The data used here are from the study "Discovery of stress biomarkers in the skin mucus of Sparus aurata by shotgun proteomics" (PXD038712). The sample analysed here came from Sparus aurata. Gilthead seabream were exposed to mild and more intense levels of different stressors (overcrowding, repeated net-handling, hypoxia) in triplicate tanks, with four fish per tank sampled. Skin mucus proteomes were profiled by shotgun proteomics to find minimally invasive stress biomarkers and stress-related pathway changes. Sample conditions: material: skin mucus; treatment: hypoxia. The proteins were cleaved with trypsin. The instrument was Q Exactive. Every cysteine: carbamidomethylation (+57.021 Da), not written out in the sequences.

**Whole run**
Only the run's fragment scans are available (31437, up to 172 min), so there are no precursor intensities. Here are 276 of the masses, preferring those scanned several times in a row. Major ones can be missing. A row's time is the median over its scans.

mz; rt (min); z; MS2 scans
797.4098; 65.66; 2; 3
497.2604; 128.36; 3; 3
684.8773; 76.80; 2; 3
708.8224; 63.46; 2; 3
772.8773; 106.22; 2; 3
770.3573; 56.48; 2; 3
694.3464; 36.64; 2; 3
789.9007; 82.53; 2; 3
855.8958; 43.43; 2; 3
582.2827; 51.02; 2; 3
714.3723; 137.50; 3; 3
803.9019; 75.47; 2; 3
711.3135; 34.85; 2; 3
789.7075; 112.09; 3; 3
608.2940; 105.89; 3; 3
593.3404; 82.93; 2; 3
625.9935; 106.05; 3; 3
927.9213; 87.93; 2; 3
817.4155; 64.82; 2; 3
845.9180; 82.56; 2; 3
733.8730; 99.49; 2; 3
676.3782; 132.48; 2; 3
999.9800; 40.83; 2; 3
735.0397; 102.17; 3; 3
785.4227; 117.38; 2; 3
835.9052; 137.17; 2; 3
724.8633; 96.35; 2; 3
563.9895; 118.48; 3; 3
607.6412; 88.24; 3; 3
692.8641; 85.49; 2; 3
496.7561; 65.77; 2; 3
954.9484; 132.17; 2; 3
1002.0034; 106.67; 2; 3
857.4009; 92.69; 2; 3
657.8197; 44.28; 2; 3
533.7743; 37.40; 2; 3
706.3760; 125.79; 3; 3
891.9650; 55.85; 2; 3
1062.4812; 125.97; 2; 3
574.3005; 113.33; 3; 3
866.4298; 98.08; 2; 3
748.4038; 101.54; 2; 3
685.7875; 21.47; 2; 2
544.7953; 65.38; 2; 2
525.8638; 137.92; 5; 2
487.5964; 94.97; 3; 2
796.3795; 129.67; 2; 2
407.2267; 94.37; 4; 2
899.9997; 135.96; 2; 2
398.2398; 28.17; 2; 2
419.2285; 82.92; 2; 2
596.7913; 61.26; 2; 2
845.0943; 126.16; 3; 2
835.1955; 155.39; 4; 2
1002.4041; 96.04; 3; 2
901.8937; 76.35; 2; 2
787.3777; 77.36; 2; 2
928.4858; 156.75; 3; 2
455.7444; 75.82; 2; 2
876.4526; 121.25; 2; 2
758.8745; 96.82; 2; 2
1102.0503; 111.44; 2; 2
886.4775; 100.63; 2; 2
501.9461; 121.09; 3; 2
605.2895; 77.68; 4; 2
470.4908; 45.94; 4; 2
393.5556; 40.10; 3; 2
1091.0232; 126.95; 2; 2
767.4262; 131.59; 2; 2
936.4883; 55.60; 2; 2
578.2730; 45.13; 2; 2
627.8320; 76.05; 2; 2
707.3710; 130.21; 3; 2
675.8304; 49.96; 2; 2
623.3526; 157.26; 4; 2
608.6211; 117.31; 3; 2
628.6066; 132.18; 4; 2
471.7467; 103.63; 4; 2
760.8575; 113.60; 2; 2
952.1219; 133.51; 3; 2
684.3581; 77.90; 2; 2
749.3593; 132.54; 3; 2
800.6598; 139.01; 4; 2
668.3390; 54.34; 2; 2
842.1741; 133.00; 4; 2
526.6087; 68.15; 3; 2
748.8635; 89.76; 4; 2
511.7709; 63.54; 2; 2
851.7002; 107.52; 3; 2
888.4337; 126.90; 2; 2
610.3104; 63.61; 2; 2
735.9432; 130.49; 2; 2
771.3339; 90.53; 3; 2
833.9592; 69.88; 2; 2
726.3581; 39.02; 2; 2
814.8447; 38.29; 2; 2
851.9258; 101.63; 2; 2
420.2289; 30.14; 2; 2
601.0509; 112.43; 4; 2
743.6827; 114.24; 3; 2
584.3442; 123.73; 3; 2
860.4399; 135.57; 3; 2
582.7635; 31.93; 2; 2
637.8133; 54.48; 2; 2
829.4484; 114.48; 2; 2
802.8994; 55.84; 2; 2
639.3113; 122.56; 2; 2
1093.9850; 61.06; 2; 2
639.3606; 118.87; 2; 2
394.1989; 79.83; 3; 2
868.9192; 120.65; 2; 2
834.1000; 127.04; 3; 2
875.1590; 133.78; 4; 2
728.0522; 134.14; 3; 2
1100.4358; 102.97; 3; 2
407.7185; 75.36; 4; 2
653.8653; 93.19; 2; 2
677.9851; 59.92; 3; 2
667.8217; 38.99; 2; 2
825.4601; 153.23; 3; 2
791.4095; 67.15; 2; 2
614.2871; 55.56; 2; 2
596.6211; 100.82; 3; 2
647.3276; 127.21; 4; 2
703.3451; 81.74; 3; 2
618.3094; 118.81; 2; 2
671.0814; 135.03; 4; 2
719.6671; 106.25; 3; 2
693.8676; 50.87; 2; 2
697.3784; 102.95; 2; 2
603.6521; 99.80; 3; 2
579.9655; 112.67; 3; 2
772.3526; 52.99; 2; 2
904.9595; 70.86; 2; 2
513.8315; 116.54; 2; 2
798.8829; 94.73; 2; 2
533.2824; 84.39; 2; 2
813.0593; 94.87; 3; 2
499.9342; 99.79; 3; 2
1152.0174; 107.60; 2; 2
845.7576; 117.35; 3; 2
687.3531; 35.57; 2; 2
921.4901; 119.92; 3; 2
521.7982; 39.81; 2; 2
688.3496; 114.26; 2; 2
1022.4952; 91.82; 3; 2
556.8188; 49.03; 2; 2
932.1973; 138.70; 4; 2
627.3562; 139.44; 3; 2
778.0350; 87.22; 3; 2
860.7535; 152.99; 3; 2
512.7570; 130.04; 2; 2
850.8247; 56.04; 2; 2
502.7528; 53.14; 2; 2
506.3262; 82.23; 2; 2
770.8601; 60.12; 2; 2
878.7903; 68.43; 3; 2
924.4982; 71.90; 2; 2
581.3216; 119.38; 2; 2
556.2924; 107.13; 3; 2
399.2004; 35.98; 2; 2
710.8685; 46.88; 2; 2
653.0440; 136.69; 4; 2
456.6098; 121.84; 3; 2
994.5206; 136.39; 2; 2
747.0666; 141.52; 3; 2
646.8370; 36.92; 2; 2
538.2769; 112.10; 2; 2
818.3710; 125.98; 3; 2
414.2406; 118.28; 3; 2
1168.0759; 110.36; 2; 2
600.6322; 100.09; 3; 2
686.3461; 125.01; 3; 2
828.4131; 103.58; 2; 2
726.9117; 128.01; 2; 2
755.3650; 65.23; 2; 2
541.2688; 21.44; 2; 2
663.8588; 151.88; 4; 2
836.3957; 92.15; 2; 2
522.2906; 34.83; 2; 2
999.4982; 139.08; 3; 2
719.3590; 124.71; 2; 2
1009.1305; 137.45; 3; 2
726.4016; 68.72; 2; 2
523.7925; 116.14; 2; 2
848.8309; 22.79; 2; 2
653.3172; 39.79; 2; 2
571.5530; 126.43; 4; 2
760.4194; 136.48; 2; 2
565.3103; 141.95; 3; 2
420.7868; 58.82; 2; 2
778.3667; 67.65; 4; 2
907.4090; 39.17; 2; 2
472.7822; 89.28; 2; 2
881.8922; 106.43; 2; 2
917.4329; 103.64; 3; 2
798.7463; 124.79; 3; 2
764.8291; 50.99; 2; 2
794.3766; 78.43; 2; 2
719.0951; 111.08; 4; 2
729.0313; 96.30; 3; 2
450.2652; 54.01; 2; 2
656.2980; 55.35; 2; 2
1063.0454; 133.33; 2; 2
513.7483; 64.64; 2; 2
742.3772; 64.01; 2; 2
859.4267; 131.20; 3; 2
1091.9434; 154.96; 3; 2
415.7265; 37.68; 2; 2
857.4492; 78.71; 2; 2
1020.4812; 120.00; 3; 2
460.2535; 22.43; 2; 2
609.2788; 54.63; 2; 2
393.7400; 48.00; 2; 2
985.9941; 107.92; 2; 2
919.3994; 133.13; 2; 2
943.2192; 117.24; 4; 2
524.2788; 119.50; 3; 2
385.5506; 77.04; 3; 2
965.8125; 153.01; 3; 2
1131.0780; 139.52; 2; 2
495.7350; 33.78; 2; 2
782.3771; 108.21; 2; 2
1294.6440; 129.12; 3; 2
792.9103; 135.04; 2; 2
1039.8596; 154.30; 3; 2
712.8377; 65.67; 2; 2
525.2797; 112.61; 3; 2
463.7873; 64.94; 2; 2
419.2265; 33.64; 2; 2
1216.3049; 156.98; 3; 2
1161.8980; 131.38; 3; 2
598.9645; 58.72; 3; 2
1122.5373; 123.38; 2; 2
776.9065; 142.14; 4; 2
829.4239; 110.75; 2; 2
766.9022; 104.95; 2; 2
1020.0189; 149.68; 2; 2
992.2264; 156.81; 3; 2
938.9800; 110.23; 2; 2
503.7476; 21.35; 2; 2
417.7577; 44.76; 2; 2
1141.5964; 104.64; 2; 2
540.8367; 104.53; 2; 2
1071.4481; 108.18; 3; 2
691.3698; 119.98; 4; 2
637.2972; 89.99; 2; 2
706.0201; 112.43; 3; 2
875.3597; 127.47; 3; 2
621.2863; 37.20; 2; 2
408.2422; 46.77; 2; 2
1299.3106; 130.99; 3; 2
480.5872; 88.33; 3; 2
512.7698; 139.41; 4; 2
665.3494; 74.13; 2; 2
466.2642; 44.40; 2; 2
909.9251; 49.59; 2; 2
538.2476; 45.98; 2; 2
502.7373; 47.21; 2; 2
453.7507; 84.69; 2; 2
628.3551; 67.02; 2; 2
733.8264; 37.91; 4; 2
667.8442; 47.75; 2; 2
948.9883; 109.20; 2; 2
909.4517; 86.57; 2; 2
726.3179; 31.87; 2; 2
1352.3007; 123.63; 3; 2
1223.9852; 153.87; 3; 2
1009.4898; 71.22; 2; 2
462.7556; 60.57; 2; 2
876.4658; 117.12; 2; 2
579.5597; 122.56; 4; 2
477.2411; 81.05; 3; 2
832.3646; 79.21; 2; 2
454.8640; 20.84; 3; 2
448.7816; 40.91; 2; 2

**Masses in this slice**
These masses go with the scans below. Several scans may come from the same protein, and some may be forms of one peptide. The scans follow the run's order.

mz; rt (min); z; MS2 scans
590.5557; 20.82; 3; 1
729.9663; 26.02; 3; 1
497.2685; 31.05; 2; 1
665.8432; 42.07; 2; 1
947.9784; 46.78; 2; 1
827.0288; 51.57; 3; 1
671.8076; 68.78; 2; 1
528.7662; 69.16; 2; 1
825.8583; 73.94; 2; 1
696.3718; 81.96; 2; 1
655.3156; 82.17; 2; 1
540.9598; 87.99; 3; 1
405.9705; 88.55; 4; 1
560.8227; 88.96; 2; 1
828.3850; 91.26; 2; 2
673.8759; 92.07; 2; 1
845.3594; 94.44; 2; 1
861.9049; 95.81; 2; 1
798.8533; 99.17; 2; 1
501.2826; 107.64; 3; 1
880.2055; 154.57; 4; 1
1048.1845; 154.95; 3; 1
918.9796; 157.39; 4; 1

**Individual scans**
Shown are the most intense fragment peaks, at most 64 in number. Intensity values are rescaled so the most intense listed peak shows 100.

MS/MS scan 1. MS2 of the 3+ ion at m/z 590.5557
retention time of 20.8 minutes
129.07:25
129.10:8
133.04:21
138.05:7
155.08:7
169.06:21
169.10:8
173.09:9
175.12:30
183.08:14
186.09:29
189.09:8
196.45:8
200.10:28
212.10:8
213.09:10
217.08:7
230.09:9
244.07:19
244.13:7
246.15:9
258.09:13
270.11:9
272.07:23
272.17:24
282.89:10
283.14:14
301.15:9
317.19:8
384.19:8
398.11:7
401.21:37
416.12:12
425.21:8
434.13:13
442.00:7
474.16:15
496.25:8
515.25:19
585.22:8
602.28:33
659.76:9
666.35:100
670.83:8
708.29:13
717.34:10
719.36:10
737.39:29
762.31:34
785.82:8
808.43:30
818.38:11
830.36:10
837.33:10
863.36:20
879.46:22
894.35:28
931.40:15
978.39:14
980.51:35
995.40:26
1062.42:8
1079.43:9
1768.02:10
Fragment annotation: 133.04 -> Imm-C(cam) | 175.12 -> y1+ | 272.07 -> b2-H2O+ | 384.19 -> y3-NH3+ | 401.21 -> y3+ | 416.12 -> b4-H2O+ | 434.13 -> b4+ | 474.16 -> internal PCTD | 515.25 -> y4+ | 602.28 -> y5+ | 659.76 -> y11-H2O++ | 762.31 -> y6+ | 863.36 -> y7+ | 978.39 -> y8+ | 1079.43 -> y9+
Peptide call: ECGSPCTDTCSNPER (99%)
From: VWFD domain-containing protein (A0A671WTC0)
Likely also present: GQTGEEM[+15.9949]DAAR (2+, m/z 590.75): 186.09 -> b2+ | 246.15 -> y2+ | 317.19 -> y3+ | 708.29 -> y6+ | 837.33 -> y7+ | 894.35 -> y8+ | 995.40 -> y9+

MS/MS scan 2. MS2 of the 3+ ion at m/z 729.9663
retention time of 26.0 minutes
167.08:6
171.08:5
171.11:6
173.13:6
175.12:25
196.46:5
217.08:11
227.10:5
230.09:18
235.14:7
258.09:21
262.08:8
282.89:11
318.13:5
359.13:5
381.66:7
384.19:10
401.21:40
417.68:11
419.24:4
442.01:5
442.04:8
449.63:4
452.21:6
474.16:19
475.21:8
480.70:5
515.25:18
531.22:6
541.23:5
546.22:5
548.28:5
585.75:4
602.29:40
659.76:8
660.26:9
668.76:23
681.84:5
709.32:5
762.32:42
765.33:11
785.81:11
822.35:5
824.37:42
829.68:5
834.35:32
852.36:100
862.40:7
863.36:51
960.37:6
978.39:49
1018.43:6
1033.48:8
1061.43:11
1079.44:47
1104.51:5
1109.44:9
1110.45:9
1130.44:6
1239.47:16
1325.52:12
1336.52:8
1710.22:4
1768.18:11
Compared with scan 1, this peptide measures about 418.23 Da heavier. Recurring here: scan 1's y1+, y3+, y4+, y5+, y6+, y7+, y8+ and y9+. Shifted by that mass: that scan's b4+ to 852.36 (b7+ here).
Fragment annotation: 175.12 -> y1+ | 217.08 -> internal TD | 227.10 -> internal PE | 230.09 -> internal PC-CO | 235.14 -> a2+ | 258.09 -> internal PC | 262.08 -> internal CT | 318.13 -> internal TDT | 359.13 -> internal PCT | 381.66 -> y6++ | 384.19 -> y3-NH3+ | 401.21 -> y3+ | 417.68 -> b7-H2O++ | 419.24 -> b3+ | 474.16 -> internal PCTD | 475.21 -> b8++ | 515.25 -> y4+ | 531.22 -> y9-H2O++ | 546.22 -> b9-H2O++ | 548.28 -> b4+ | 602.29 -> y5+ | 659.76 -> y11-H2O++ | 660.26 -> y11-H2O++ M+1 | 668.76 -> y11++ | 762.32 -> y6+ | 765.33 -> b6+ | 824.37 -> a7+ | 834.35 -> b7-H2O+ | 852.36 -> b7+ | 863.36 -> y7+ | 960.37 -> y8-H2O+ | 978.39 -> y8+ | 1061.43 -> y9-H2O+ | 1079.44 -> y9+ | 1109.44 -> b9+ | 1110.45 -> b9+ M+1 | 1239.47 -> y10+ | 1325.52 -> b11+ | 1336.52 -> y11+
Peptide call: VYRECGSPCTDTCSNPER (99%)
From: VWFD domain-containing protein (A0A671WTC0)

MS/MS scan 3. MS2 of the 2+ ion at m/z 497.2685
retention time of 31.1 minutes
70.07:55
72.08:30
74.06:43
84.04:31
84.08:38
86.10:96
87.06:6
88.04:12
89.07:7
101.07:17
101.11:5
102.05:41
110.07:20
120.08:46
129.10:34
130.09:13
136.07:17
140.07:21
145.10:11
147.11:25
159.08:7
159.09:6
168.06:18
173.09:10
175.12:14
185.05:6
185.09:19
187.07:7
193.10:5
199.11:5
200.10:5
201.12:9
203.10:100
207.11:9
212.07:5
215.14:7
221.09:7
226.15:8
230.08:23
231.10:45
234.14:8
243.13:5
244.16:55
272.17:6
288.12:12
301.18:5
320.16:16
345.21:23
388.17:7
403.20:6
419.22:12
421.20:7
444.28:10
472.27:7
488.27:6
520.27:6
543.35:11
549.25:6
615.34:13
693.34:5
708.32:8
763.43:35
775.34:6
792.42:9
Fragment annotation: 70.07 -> Imm-P | 72.08 -> Imm-V | 74.06 -> a1+ | 84.04 -> Imm-E-H2O | 84.08 -> Imm-K-NH3 | 101.11 -> Imm-K | 102.05 -> Imm-E | 129.10 -> y1-H2O+ | 130.09 -> y1-NH3+ | 136.07 -> Imm-Y | 147.11 -> y1+ | 159.08 -> internal EG-CO | 187.07 -> internal EG | 193.10 -> internal GY-CO | 199.11 -> internal TP | 201.12 -> internal VT | 203.10 -> a2+ | 221.09 -> internal GY | 226.15 -> y2-H2O+ | 231.10 -> b2+ | 244.16 -> y2+ | 272.17 -> y5++ | 288.12 -> b3+ | 320.16 -> internal GYV | 345.21 -> y3+ | 419.22 -> internal GYVV | 444.28 -> y4+ | 543.35 -> y5+ | 763.43 -> y7+
Peptide call: TEGYVVTPK (99%)
From: Glutamine--tRNA ligase (QARS1, A0A671WX03)

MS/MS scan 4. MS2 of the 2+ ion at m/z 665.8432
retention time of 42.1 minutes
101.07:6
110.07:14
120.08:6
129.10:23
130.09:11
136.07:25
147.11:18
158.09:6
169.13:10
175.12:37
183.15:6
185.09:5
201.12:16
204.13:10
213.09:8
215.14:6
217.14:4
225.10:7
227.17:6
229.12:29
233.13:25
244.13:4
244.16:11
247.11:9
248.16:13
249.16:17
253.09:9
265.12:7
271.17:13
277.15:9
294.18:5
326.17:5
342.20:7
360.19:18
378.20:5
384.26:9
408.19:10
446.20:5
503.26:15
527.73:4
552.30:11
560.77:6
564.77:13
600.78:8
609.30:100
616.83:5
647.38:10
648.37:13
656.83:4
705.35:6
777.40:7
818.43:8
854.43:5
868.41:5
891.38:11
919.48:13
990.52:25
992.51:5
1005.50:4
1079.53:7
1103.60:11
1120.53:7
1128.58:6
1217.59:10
Fragment annotation: 129.10 -> y1-H2O+ | 130.09 -> y1-NH3+ | 147.11 -> y1+ | 183.15 -> a2+ | 248.16 -> y2+ | 326.17 -> b3+ | 408.19 -> y3+ | 503.26 -> y8++ | 560.77 -> y9++ | 600.78 -> y10-NH3++ | 609.30 -> y10++ | 656.83 -> precursor-H2O++ | 777.40 -> y6+ | 1005.50 -> y8+ | 1120.53 -> y9+ | 1217.59 -> y10+
Peptide call: IPDLDRNVCTK (99%)
From: VWFD domain-containing protein (A0A671WTC0)

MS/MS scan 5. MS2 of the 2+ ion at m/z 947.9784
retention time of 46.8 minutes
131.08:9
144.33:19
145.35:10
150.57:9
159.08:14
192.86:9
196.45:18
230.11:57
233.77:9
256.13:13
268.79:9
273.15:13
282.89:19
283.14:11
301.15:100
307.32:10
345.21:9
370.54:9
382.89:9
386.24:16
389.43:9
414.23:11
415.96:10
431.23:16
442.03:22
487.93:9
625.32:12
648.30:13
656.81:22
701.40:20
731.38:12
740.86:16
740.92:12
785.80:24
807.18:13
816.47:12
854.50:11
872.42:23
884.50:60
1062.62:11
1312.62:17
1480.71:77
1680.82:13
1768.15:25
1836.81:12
Fragment annotation: nothing assigned
Peptide call: unassigned

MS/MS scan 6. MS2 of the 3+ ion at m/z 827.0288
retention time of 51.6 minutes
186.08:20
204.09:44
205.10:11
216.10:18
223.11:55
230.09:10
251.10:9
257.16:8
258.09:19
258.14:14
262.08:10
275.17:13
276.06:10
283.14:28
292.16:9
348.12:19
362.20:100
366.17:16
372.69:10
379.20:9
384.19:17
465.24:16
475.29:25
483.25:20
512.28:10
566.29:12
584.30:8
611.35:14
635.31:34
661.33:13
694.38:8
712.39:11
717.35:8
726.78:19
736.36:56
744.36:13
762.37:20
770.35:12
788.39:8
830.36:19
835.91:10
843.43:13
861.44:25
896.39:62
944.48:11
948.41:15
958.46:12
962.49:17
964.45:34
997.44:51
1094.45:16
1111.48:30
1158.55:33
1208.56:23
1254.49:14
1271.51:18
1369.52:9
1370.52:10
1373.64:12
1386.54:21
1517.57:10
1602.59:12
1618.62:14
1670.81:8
Fragment annotation: 216.10 -> internal NT | 223.11 -> a2+ | 251.10 -> b2+ | 257.16 -> y2-H2O+ | 258.14 -> y2-NH3+ | 262.08 -> internal TC | 275.17 -> y2+ | 276.06 -> internal DC | 283.14 -> internal PGQ | 292.16 -> internal YK | 348.12 -> internal TMD | 362.20 -> y3+ | 372.69 -> b7-H2O++ | 379.20 -> b3+ | 384.19 -> internal PGQT | 475.29 -> y4+ | 483.25 -> internal PGQTV | 584.30 -> internal PGQTVT | 635.31 -> y5+ | 661.33 -> b6+ | 736.36 -> y6+ | 744.36 -> b7-H2O+ | 762.37 -> b7+ | 843.43 -> b8-H2O+ | 861.44 -> b8+ | 896.39 -> y7+ | 944.48 -> b9-H2O+ | 962.49 -> b9+ | 997.44 -> y8+ | 1094.45 -> y9-NH3+ | 1111.48 -> y9+ | 1208.56 -> b11+ | 1254.49 -> y10-NH3+ | 1271.51 -> y10+ | 1369.52 -> y11-NH3+ | 1370.52 -> y11-NH3+ M+1 | 1386.54 -> y11+ | 1517.57 -> y12+ | 1618.62 -> y13+
Peptide call: SYKPGQTVTMDCNTCTCISQK (99%)
From: VWFD domain-containing protein (A0A671WTC0)

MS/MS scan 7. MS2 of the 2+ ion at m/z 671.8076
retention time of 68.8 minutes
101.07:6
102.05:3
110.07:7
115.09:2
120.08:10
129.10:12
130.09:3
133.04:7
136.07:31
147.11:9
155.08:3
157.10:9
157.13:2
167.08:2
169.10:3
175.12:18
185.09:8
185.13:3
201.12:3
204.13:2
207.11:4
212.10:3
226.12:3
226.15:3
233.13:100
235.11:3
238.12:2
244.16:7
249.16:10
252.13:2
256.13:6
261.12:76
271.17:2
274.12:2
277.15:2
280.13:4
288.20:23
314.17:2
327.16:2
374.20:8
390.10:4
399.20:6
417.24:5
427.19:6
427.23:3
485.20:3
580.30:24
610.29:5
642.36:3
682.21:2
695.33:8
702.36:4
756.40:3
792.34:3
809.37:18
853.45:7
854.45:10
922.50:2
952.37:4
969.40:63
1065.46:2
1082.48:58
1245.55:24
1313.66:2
Fragment annotation: 102.05 -> Imm-E | 133.04 -> Imm-C(cam) | 136.07 -> Imm-Y | 175.12 -> y1+ | 233.13 -> a2+ | 249.16 -> internal YI-CO | 261.12 -> b2+ | 271.17 -> y2-NH3+ | 274.12 -> internal IC | 277.15 -> internal YI | 288.20 -> y2+ | 374.20 -> b3+ | 390.10 -> internal CND | 417.24 -> y3+ | 485.20 -> y7++ | 580.30 -> y4+ | 695.33 -> y5+ | 792.34 -> y6-NH3+ | 809.37 -> y6+ | 952.37 -> y7-NH3+ | 969.40 -> y7+ | 1065.46 -> y8-NH3+ | 1082.48 -> y8+ | 1245.55 -> y9+
Peptide call: PYICNDYEIR (99%)
From: VWFD domain-containing protein (A0A671WTC0)

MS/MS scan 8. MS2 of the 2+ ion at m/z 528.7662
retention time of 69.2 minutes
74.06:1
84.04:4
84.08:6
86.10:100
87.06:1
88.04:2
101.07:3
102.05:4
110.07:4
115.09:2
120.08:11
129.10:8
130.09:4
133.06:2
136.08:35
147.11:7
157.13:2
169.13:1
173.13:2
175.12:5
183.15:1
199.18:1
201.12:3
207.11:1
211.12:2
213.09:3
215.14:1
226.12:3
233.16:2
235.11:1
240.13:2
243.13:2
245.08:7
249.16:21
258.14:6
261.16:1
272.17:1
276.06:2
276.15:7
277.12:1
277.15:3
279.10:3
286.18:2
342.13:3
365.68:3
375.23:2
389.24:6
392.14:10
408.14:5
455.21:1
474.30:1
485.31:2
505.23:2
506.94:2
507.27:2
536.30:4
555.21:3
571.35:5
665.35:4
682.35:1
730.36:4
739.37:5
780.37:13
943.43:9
Fragment annotation: 84.04 -> Imm-E-H2O | 84.08 -> Imm-K-NH3 | 86.10 -> Imm-L/I | 88.04 -> Imm-D | 102.05 -> Imm-E | 120.08 -> Imm-F | 129.10 -> y1-H2O+ | 130.09 -> y1-NH3+ | 136.08 -> Imm-Y | 147.11 -> y1+ | 215.14 -> internal IE-CO | 233.16 -> internal FI-CO | 243.13 -> internal IE | 245.08 -> internal DE | 249.16 -> a2+ | 258.14 -> y2-H2O+ | 261.16 -> internal FI | 276.15 -> y2+ | 277.12 -> internal EF | 277.15 -> b2+ | 279.10 -> internal YD | 389.24 -> y3+ | 392.14 -> internal DEF | 408.14 -> internal YDE | 505.23 -> internal DEFI | 536.30 -> y4+ | 555.21 -> internal YDEF | 665.35 -> y5+ | 780.37 -> y6+ | 943.43 -> y7+
Peptide call: IYDEFIEK (99%)
From: VWFD domain-containing protein (A0A671WTC0)

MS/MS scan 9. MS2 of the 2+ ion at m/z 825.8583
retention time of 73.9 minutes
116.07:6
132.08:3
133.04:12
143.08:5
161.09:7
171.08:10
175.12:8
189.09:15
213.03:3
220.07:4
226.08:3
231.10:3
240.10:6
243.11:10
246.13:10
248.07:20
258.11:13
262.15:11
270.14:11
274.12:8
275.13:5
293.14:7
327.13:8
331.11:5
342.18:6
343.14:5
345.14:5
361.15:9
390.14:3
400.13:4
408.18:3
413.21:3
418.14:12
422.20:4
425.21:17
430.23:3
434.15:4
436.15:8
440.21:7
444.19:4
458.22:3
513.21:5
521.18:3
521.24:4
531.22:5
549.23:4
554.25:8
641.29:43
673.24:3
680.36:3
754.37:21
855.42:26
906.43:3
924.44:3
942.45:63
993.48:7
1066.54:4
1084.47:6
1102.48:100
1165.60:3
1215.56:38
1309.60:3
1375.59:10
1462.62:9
Fragment annotation: 133.04 -> Imm-C(cam) | 161.09 -> a2+ | 171.08 -> b2-H2O+ | 175.12 -> y1+ | 189.09 -> b2+ | 220.07 -> internal SC-CO | 246.13 -> internal CL-CO | 248.07 -> internal SC | 258.11 -> b3-H2O+ | 262.15 -> y2+ | 274.12 -> internal CL | 343.14 -> internal SCL-H2O | 361.15 -> internal SCL | 408.18 -> y3-NH3+ | 418.14 -> b4-H2O+ | 425.21 -> y3+ | 434.15 -> internal CLC | 436.15 -> b4+ | 521.18 -> internal SCLC | 521.24 -> a5+ | 531.22 -> b5-H2O+ | 549.23 -> b5+ | 554.25 -> y4+ | 641.29 -> y5+ | 754.37 -> y6+ | 855.42 -> y7+ | 924.44 -> y8-H2O+ | 942.45 -> y8+ | 1084.47 -> y9-H2O+ | 1102.48 -> y9+ | 1215.56 -> y10+ | 1375.59 -> y11+ | 1462.62 -> y12+
Peptide call: STSCLCSTISEYSR (99%)
From: VWFD domain-containing protein (A0A671WTC0)

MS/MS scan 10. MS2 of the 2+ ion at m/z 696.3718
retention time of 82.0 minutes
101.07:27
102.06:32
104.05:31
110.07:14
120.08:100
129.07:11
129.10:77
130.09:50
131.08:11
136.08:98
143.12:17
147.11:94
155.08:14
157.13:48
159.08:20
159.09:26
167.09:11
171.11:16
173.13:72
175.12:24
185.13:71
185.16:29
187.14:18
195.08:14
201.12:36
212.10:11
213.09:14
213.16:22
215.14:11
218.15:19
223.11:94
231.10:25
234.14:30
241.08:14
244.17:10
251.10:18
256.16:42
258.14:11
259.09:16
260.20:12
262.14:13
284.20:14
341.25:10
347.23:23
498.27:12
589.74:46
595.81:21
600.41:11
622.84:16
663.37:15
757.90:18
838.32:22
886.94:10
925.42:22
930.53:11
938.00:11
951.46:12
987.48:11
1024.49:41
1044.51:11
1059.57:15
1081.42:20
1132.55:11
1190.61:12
Fragment annotation: 101.07 -> Imm-Q | 102.06 -> Imm-E | 104.05 -> Imm-M | 129.10 -> y1-H2O+ | 130.09 -> y1-NH3+ | 147.11 -> y1+ | 173.13 -> a2+ | 201.12 -> b2+ | 260.20 -> y2+ | 347.23 -> y3+ | 595.81 -> y10++ | 930.53 -> y8+ | 1044.51 -> b9+ | 1059.57 -> y9+ | 1190.61 -> y10+
Peptide call: SLMEQLRGESLK with an M+1 precursor (99%)
From: Glutamine--tRNA ligase (QARS1, A0A671WX03)

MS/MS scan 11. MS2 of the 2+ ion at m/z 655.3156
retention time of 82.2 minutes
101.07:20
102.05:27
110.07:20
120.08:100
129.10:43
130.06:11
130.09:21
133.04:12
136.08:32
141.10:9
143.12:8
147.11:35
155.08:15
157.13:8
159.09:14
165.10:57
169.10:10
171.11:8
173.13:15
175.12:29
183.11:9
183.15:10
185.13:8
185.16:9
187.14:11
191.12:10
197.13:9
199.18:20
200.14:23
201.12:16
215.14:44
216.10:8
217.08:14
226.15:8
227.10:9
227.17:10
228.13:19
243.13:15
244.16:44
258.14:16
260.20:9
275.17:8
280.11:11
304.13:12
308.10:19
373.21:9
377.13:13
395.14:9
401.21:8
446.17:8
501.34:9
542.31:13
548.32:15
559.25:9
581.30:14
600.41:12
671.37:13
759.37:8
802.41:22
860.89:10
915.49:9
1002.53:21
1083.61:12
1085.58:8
Fragment annotation: 102.05 -> Imm-E | 120.08 -> Imm-F | 129.10 -> y1-H2O+ | 130.09 -> y1-NH3+ | 133.04 -> Imm-C(cam) | 147.11 -> y1+ | 226.15 -> y2-H2O+ | 244.16 -> y2+ | 280.11 -> a2+ | 308.10 -> b2+ | 377.13 -> b3-H2O+ | 395.14 -> b3+ | 446.17 -> internal MAEN | 671.37 -> y6+ | 802.41 -> y7+ | 915.49 -> y8+ | 1002.53 -> y9+
Peptide call: FCSIMAENIPK (99%)
From: Exocyst complex component (EXOC6B, A0A671VBK1)

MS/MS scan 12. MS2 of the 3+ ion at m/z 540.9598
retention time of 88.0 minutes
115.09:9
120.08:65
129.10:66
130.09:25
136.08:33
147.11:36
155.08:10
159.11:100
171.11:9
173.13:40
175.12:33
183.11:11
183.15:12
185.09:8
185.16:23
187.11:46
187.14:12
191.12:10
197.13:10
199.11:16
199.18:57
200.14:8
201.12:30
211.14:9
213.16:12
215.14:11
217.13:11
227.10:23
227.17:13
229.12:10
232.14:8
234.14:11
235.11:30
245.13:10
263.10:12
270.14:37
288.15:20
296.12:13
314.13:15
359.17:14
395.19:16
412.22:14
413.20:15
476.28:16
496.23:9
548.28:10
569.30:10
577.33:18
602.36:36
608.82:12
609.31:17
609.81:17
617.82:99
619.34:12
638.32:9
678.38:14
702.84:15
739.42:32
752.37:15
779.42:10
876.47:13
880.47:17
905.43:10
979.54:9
Fragment annotation: 120.08 -> Imm-F | 159.11 -> a2+ | 175.12 -> y1+ | 187.11 -> b2+ | 232.14 -> y2+ | 270.14 -> b3-H2O+ | 288.15 -> b3+ | 359.17 -> internal PFN | 496.23 -> internal PFNH | 569.30 -> y10++ | 602.36 -> y6+ | 608.82 -> y11-H2O++ | 609.31 -> y11-NH3++ | 609.81 -> y11-NH3++ M+1 | 617.82 -> y11++ | 739.42 -> y7+ | 876.47 -> y8+
Peptide call: SVTVPFNHHGISIGR (99%)
From: VWFD domain-containing protein (A0A671WTC0)

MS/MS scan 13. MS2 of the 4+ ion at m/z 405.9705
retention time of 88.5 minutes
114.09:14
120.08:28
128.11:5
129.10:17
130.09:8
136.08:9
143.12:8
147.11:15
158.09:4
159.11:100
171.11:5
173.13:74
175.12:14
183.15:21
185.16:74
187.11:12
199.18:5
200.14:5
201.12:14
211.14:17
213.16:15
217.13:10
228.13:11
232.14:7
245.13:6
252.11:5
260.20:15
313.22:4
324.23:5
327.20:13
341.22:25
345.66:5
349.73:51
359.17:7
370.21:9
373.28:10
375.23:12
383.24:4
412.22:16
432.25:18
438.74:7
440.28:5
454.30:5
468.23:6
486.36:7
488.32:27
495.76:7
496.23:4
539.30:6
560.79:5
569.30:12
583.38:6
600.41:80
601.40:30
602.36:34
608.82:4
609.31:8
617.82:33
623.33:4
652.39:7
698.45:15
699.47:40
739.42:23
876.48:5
The same neutral mass as scan 12, in a different charge state. Shared peaks include scan 12's b2+, y1+, y2+, y6+, y7+, y8+, y10++ and y11++.
Fragment annotation: 120.08 -> Imm-F | 158.09 -> y1-NH3+ | 159.11 -> a2+ | 175.12 -> y1+ | 187.11 -> b2+ | 232.14 -> y2+ | 359.17 -> internal PFN | 370.21 -> y7++ | 412.22 -> y11+++ | 432.25 -> y4+ | 438.74 -> y8++ | 495.76 -> y9++ | 496.23 -> internal PFNH | 560.79 -> y10-NH3++ | 569.30 -> y10++ | 602.36 -> y6+ | 608.82 -> y11-H2O++ | 609.31 -> y11-NH3++ | 617.82 -> y11++ | 739.42 -> y7+ | 876.48 -> y8+
Peptide call: SVTVPFNHHGISIGR (99%)
From: VWFD domain-containing protein (A0A671WTC0)
Likely also present: LVNLLLK (2+, m/z 406.78): 147.11 -> y1+ | 213.16 -> b2+ | 260.20 -> y2+ | 327.20 -> b3+ | 373.28 -> y3+ | 440.28 -> b4+ | 486.36 -> y4+ | 600.41 -> y5+ | 699.47 -> y6+

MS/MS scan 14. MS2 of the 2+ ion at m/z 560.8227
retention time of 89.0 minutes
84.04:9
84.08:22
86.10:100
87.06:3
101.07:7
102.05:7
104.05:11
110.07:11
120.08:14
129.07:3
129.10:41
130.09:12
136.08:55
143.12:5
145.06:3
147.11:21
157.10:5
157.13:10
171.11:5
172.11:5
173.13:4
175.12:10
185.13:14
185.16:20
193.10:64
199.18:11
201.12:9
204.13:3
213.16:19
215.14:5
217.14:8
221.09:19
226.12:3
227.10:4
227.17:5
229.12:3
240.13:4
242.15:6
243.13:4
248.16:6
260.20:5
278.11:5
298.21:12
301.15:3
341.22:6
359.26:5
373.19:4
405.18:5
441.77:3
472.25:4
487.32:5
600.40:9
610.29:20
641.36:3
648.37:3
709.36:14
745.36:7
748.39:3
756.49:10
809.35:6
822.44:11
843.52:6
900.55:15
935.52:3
Fragment annotation: 84.04 -> Imm-Q-NH3 | 84.08 -> Imm-K-NH3 | 86.10 -> Imm-L/I | 101.07 -> Imm-Q | 129.10 -> y1-H2O+ | 130.09 -> y1-NH3+ | 136.08 -> Imm-Y | 145.06 -> internal GS | 147.11 -> y1+ | 157.10 -> internal GV | 185.16 -> internal VI-CO | 193.10 -> a2+ | 213.16 -> internal VI | 221.09 -> b2+ | 242.15 -> internal IQ | 260.20 -> y2+ | 278.11 -> b3+ | 301.15 -> internal GSGV | 341.22 -> internal VIQ | 359.26 -> y3+ | 441.77 -> y9-H2O++ | 487.32 -> y4+ | 600.40 -> y5+ | 756.49 -> y7+ | 843.52 -> y8+ | 900.55 -> y9+
Peptide call: GYGSGVIQVLK (99%)
From: ADP-ribosylhydrolase ARH3 (ADPRS, A0A671XLQ6)

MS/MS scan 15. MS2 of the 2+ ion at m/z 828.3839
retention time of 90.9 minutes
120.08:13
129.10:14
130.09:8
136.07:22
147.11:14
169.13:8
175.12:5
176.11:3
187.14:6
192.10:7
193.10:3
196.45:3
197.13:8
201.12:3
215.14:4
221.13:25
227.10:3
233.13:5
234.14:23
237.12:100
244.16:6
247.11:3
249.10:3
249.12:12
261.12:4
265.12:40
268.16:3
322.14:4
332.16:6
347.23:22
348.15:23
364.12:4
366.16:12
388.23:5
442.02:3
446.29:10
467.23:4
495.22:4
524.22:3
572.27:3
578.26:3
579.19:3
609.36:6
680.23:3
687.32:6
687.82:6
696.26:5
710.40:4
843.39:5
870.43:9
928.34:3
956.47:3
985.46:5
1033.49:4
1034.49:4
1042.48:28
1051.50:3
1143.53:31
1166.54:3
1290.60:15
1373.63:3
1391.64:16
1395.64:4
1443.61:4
Fragment annotation: 120.08 -> Imm-F | 129.10 -> y1-H2O+ | 130.09 -> y1-NH3+ | 136.07 -> Imm-Y | 147.11 -> y1+ | 201.12 -> internal LS | 221.13 -> internal TF-CO | 234.14 -> y2+ | 237.12 -> a2+ | 247.11 -> b2-H2O+ | 249.12 -> internal TF | 265.12 -> b2+ | 347.23 -> y3+ | 348.15 -> b3-H2O+ | 366.16 -> b3+ | 446.29 -> y4+ | 495.22 -> b4-H2O+ | 524.22 -> internal CTYV | 572.27 -> y10++ | 609.36 -> y5+ | 687.32 -> y12-H2O++ | 687.82 -> y12-H2O++ M+1 | 710.40 -> y6+ | 870.43 -> y7+ | 928.34 -> b8-H2O+ | 985.46 -> y8+ | 1042.48 -> y9+ | 1143.53 -> y10+ | 1290.60 -> y11+ | 1373.63 -> y12-H2O+ | 1391.64 -> y12+
Peptide call: TYTFTGDCTYVLSK (99%)
From: VWFD domain-containing protein (A0A671WTC0)

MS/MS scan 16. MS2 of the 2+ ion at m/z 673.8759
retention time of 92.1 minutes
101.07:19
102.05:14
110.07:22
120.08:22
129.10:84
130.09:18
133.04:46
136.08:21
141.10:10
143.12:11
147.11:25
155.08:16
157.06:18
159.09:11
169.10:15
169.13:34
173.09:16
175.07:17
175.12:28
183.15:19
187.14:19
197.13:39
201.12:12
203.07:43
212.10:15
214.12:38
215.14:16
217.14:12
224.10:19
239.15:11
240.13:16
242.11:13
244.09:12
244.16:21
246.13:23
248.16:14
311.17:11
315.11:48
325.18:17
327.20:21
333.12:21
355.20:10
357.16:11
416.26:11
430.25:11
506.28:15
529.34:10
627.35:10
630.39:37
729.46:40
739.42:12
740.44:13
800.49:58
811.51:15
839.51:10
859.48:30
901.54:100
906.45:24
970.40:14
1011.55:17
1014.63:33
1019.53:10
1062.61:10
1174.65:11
Fragment annotation: 101.07 -> Imm-Q | 133.04 -> Imm-C(cam) | 155.08 -> b2-H2O+ | 173.09 -> b2+ | 175.12 -> y1+ | 315.11 -> b3-H2O+ | 333.12 -> b3+ | 416.26 -> y3+ | 529.34 -> y4+ | 630.39 -> y5+ | 729.46 -> y6+ | 800.49 -> y7+ | 901.54 -> y8+ | 1014.63 -> y9+ | 1174.65 -> y10+
Peptide call: ATCLTAVTLQIR (99%)
From: a variant or close relative of VWFD domain-containing protein (A0A671WTC0)
Likely also present: RVLSGGGLVPIGGSEDTGGYK (3+, m/z 673.69): 147.11 -> y1+ | 627.35 -> b7+ | 740.44 -> b8+ | 839.51 -> b9+ | 970.40 -> y10+

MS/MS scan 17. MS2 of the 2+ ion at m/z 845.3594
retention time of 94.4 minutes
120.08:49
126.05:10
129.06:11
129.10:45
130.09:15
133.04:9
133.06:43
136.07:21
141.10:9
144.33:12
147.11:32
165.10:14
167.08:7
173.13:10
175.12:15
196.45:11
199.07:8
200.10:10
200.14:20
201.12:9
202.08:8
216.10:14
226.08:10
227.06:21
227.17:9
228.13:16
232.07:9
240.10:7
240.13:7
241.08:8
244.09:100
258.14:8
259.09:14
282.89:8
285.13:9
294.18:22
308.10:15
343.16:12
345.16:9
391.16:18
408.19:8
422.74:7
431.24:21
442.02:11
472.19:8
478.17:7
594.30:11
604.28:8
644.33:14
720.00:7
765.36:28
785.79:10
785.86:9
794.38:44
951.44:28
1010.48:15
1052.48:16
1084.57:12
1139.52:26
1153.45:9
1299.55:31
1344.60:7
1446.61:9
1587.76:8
Fragment annotation: 120.08 -> Imm-F | 129.10 -> y1-H2O+ | 130.09 -> y1-NH3+ | 133.04 -> Imm-C(cam) | 136.07 -> Imm-Y | 147.11 -> y1+ | 216.10 -> a2+ | 226.08 -> b2-H2O+ | 227.06 -> b2-NH3+ | 244.09 -> b2+ | 285.13 -> internal HF | 294.18 -> y2+ | 308.10 -> internal FC | 345.16 -> internal TWG | 391.16 -> b3+ | 431.24 -> y3+ | 472.19 -> internal GNYH | 594.30 -> y4+ | 765.36 -> y6+ | 951.44 -> y7+ | 1052.48 -> y8+ | 1139.52 -> y9+ | 1299.55 -> y10+ | 1446.61 -> y11+
Peptide call: DQFCSTWGNYHFK (99%)
From: VWFD domain-containing protein (A0A671WTC0)

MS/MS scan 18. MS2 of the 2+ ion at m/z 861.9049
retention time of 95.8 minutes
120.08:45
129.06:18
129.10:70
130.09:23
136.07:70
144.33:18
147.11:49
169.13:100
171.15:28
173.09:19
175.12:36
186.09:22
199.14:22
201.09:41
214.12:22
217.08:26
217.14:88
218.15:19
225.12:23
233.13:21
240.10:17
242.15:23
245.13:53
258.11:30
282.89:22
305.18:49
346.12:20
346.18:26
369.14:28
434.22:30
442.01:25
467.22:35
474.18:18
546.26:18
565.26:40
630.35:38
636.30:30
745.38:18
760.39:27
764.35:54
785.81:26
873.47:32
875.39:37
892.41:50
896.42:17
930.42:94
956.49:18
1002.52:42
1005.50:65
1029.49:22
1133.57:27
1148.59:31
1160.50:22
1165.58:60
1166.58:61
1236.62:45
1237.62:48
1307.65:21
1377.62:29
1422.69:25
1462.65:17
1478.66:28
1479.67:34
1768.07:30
Fragment annotation: 129.10 -> y1-H2O+ | 130.09 -> y1-NH3+ | 147.11 -> y1+ | 217.14 -> a2+ | 218.15 -> y2+ | 245.13 -> b2+ | 305.18 -> y3+ | 346.12 -> internal TDE | 346.18 -> b3+ | 434.22 -> y4+ | 474.18 -> internal TDEQ | 565.26 -> y5+ | 636.30 -> y6+ | 764.35 -> y7+ | 875.39 -> y8-NH3+ | 892.41 -> y8+ | 1005.50 -> y9+ | 1133.57 -> y10+ | 1377.62 -> y12+ | 1478.66 -> y13+ | 1479.67 -> y13+ M+1
Peptide call: LMTDEQLQQAMESAK (99%)
From: Mitochondrial ribosomal protein S22 (MRPS22, A0A671VUU2)

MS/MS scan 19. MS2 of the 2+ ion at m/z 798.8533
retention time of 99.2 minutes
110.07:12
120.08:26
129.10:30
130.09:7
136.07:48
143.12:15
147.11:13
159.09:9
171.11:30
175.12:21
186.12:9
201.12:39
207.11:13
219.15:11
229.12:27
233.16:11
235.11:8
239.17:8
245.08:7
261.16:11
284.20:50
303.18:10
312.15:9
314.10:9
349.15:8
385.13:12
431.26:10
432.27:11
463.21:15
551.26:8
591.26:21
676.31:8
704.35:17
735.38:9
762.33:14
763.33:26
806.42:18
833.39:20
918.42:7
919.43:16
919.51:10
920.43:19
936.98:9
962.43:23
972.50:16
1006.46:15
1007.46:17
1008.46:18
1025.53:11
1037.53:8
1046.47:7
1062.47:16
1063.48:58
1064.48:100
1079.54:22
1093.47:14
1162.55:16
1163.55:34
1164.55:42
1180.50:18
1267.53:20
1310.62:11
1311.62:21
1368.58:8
Fragment annotation: 175.12 -> y1+ | 201.12 -> a2+ | 229.12 -> b2+ | 312.15 -> b3-H2O+ | 463.21 -> y3+ | 591.26 -> y4+ | 704.35 -> y5+ | 833.39 -> y6+ | 962.43 -> y7+ | 1093.47 -> y8+ | 1180.50 -> y9+ | 1267.53 -> y10+ | 1368.58 -> y11+
Peptide call: DLTSSMEELQQCR (98%)
From: Exocyst complex component (EXOC6B, A0A671VBK1)

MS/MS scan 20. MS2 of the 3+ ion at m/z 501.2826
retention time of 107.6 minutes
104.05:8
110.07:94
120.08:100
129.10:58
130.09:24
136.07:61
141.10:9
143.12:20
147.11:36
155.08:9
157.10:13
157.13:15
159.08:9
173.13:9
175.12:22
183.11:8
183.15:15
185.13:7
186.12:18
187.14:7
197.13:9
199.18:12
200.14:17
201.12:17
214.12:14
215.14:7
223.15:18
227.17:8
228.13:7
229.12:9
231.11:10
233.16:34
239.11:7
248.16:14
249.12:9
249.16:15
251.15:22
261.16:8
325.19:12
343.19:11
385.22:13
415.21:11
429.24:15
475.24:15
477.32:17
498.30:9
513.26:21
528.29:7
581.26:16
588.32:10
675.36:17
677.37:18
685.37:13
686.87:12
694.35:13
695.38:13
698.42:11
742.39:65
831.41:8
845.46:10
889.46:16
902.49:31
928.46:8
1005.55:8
Fragment annotation: 110.07 -> Imm-H | 136.07 -> Imm-Y | 175.12 -> y1+ | 223.15 -> a2+ | 251.15 -> b2+ | 477.32 -> b4+ | 513.26 -> y9++ | 581.26 -> y5+ | 694.35 -> y6+ | 831.41 -> y7+ | 928.46 -> y8+
Peptide call: HLIIPPHLGYGER (99%)
From: peptidylprolyl isomerase (FKBP9, A0A671TH76)

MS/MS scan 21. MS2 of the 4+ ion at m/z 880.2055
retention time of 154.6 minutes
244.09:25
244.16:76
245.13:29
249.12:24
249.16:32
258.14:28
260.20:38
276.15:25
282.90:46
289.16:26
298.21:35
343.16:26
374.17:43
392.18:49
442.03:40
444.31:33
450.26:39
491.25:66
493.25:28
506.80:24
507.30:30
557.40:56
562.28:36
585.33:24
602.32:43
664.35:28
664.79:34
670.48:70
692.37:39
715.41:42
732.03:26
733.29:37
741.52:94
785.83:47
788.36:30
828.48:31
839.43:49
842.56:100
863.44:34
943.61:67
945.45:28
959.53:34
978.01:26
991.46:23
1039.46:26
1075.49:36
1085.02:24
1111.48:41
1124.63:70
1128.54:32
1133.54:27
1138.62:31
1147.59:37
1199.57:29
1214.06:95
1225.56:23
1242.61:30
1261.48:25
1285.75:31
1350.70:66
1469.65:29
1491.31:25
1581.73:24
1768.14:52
Fragment annotation: 260.20 -> y2+ | 298.21 -> internal ALL | 444.31 -> y4+ | 557.40 -> y5+ | 670.48 -> y6+ | 741.52 -> y7+ | 839.43 -> y16-NH3++ | 842.56 -> y8+ | 943.61 -> y9+ | 959.53 -> y18-H2O++ | 1075.49 -> b18-H2O++ | 1111.48 -> b9+ | 1214.06 -> b21++ | 1581.73 -> b13+
Peptide call: VFKEEYGEELEDIIKDETSGDFTTALLALLK with an M+1 precursor (90%)
From: Annexin (LOC115592787, A0A671XRZ8)

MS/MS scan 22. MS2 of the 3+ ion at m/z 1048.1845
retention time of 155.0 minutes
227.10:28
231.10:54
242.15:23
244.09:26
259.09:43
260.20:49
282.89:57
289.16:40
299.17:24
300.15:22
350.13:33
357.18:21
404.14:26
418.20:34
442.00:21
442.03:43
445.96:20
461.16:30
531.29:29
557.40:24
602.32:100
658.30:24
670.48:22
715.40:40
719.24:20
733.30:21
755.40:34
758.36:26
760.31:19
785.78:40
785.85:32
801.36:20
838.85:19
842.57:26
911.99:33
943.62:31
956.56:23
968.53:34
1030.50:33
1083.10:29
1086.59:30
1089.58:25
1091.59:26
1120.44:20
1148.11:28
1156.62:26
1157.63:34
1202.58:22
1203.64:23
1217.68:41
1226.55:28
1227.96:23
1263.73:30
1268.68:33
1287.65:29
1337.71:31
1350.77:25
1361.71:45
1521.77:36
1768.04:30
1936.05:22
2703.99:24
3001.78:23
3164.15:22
Fragment annotation: 231.10 -> a2+ | 259.09 -> b2+ | 260.20 -> y2+ | 350.13 -> internal EYG | 404.14 -> b3-H2O+ | 461.16 -> b4-H2O+ | 557.40 -> y5+ | 670.48 -> y6+ | 719.24 -> b6-H2O+ | 842.57 -> y8+ | 911.99 -> y17++ | 943.62 -> y9+ | 968.53 -> y18++ | 1203.64 -> y22++ | 1936.05 -> y18+
Peptide call: EEYGEELEDIIKDETSGDFTTALLALLK (90%)
From: Annexin (LOC115592787, A0A671XRZ8)

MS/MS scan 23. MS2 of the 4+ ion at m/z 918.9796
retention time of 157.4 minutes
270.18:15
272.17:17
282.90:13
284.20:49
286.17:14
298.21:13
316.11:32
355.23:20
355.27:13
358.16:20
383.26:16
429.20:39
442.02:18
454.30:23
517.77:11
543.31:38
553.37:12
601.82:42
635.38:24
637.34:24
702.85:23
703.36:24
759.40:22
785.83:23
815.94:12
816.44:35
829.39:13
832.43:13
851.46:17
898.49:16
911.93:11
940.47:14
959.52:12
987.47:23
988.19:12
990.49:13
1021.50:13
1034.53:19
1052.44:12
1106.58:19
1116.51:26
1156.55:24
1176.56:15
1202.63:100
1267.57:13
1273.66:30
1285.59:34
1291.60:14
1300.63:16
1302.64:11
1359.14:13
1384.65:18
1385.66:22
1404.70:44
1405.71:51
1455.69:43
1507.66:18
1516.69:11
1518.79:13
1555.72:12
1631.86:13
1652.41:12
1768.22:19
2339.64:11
Fragment annotation: 286.17 -> internal TLA | 298.21 -> internal LAL | 316.11 -> internal DEA | 358.16 -> b3+ | 429.20 -> b4+ | 517.77 -> y8++ | 601.82 -> y10++ | 635.38 -> y5+ | 637.34 -> y11++ | 702.85 -> y12++ | 703.36 -> y12++ M+1 | 759.40 -> y13++ | 815.94 -> y14++ | 816.44 -> y14++ M+1 | 829.39 -> b8+ | 851.46 -> y15++ | 1034.53 -> y8+ | 1202.63 -> y10+ | 1273.66 -> y11+ | 1300.63 -> b12+ | 1404.70 -> y12+ | 1405.71 -> y12+ M+1
Peptide call: LDEALESALRSDLEDVTLALIMAPAHFDAYLLR with an M+1 precursor (90%)
From: Annexin (LOC115592787, A0A671XRZ8)

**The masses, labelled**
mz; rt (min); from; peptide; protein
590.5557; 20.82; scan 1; ECGSPCTDTCSNPER; VWFD domain-containing protein (A0A671WTC0)
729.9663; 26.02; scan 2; VYRECGSPCTDTCSNPER; VWFD domain-containing protein (A0A671WTC0)
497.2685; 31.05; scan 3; TEGYVVTPK; QARS1
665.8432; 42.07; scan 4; IPDLDRNVCTK; VWFD domain-containing protein (A0A671WTC0)
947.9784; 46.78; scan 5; unlabelled; -
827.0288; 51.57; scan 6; SYKPGQTVTMDCNTCTCISQK; VWFD domain-containing protein (A0A671WTC0)
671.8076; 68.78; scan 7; PYICNDYEIR; VWFD domain-containing protein (A0A671WTC0)
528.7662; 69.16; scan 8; IYDEFIEK; VWFD domain-containing protein (A0A671WTC0)
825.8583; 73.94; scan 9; STSCLCSTISEYSR; VWFD domain-containing protein (A0A671WTC0)
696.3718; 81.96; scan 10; SLMEQLRGESLK with an M+1 precursor; QARS1
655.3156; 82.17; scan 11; FCSIMAENIPK; EXOC6B
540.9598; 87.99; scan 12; SVTVPFNHHGISIGR; VWFD domain-containing protein (A0A671WTC0)
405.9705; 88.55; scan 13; SVTVPFNHHGISIGR; VWFD domain-containing protein (A0A671WTC0)
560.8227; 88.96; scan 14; GYGSGVIQVLK; ADPRS
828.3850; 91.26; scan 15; TYTFTGDCTYVLSK; VWFD domain-containing protein (A0A671WTC0)
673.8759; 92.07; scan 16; ATCLTAVTLQIR; a variant or close relative of VWFD domain-containing protein (A0A671WTC0)
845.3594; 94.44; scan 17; DQFCSTWGNYHFK; VWFD domain-containing protein (A0A671WTC0)
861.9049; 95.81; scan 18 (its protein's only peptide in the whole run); LMTDEQLQQAMESAK; MRPS22 (rests on one peptide)
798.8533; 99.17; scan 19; DLTSSMEELQQCR; EXOC6B
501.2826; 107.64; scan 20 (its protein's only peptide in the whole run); HLIIPPHLGYGER; FKBP9 (rests on one peptide)
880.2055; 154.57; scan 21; VFKEEYGEELEDIIKDETSGDFTTALLALLK with an M+1 precursor; Annexin (A0A671XRZ8)
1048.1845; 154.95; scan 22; EEYGEELEDIIKDETSGDFTTALLALLK; Annexin (A0A671XRZ8)
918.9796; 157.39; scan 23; LDEALESALRSDLEDVTLALIMAPAHFDAYLLR with an M+1 precursor; Annexin (A0A671XRZ8)

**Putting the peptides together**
- Scans 1, 2, 4, 6, 7, 8, 9, 12, 13, 15, 16 and 17: 11 peptides of VWFD domain-containing protein (A0A671WTC0) or of its close relatives.
- Scans 3 and 10: 2 peptides of Glutamine--tRNA ligase (QARS1, A0A671WX03). These scans cover residues 218-229 and 239-247 of its 774 residues.
- Scans 11 and 19: 2 peptides of Exocyst complex component (EXOC6B, A0A671VBK1). These scans cover residues 105-117 and 175-185 of its 807 residues.
- Scans 21, 22 and 23: 3 peptides of Annexin (LOC115592787, A0A671XRZ8). These scans cover residues 92-124 and 155-185 of its 346 residues.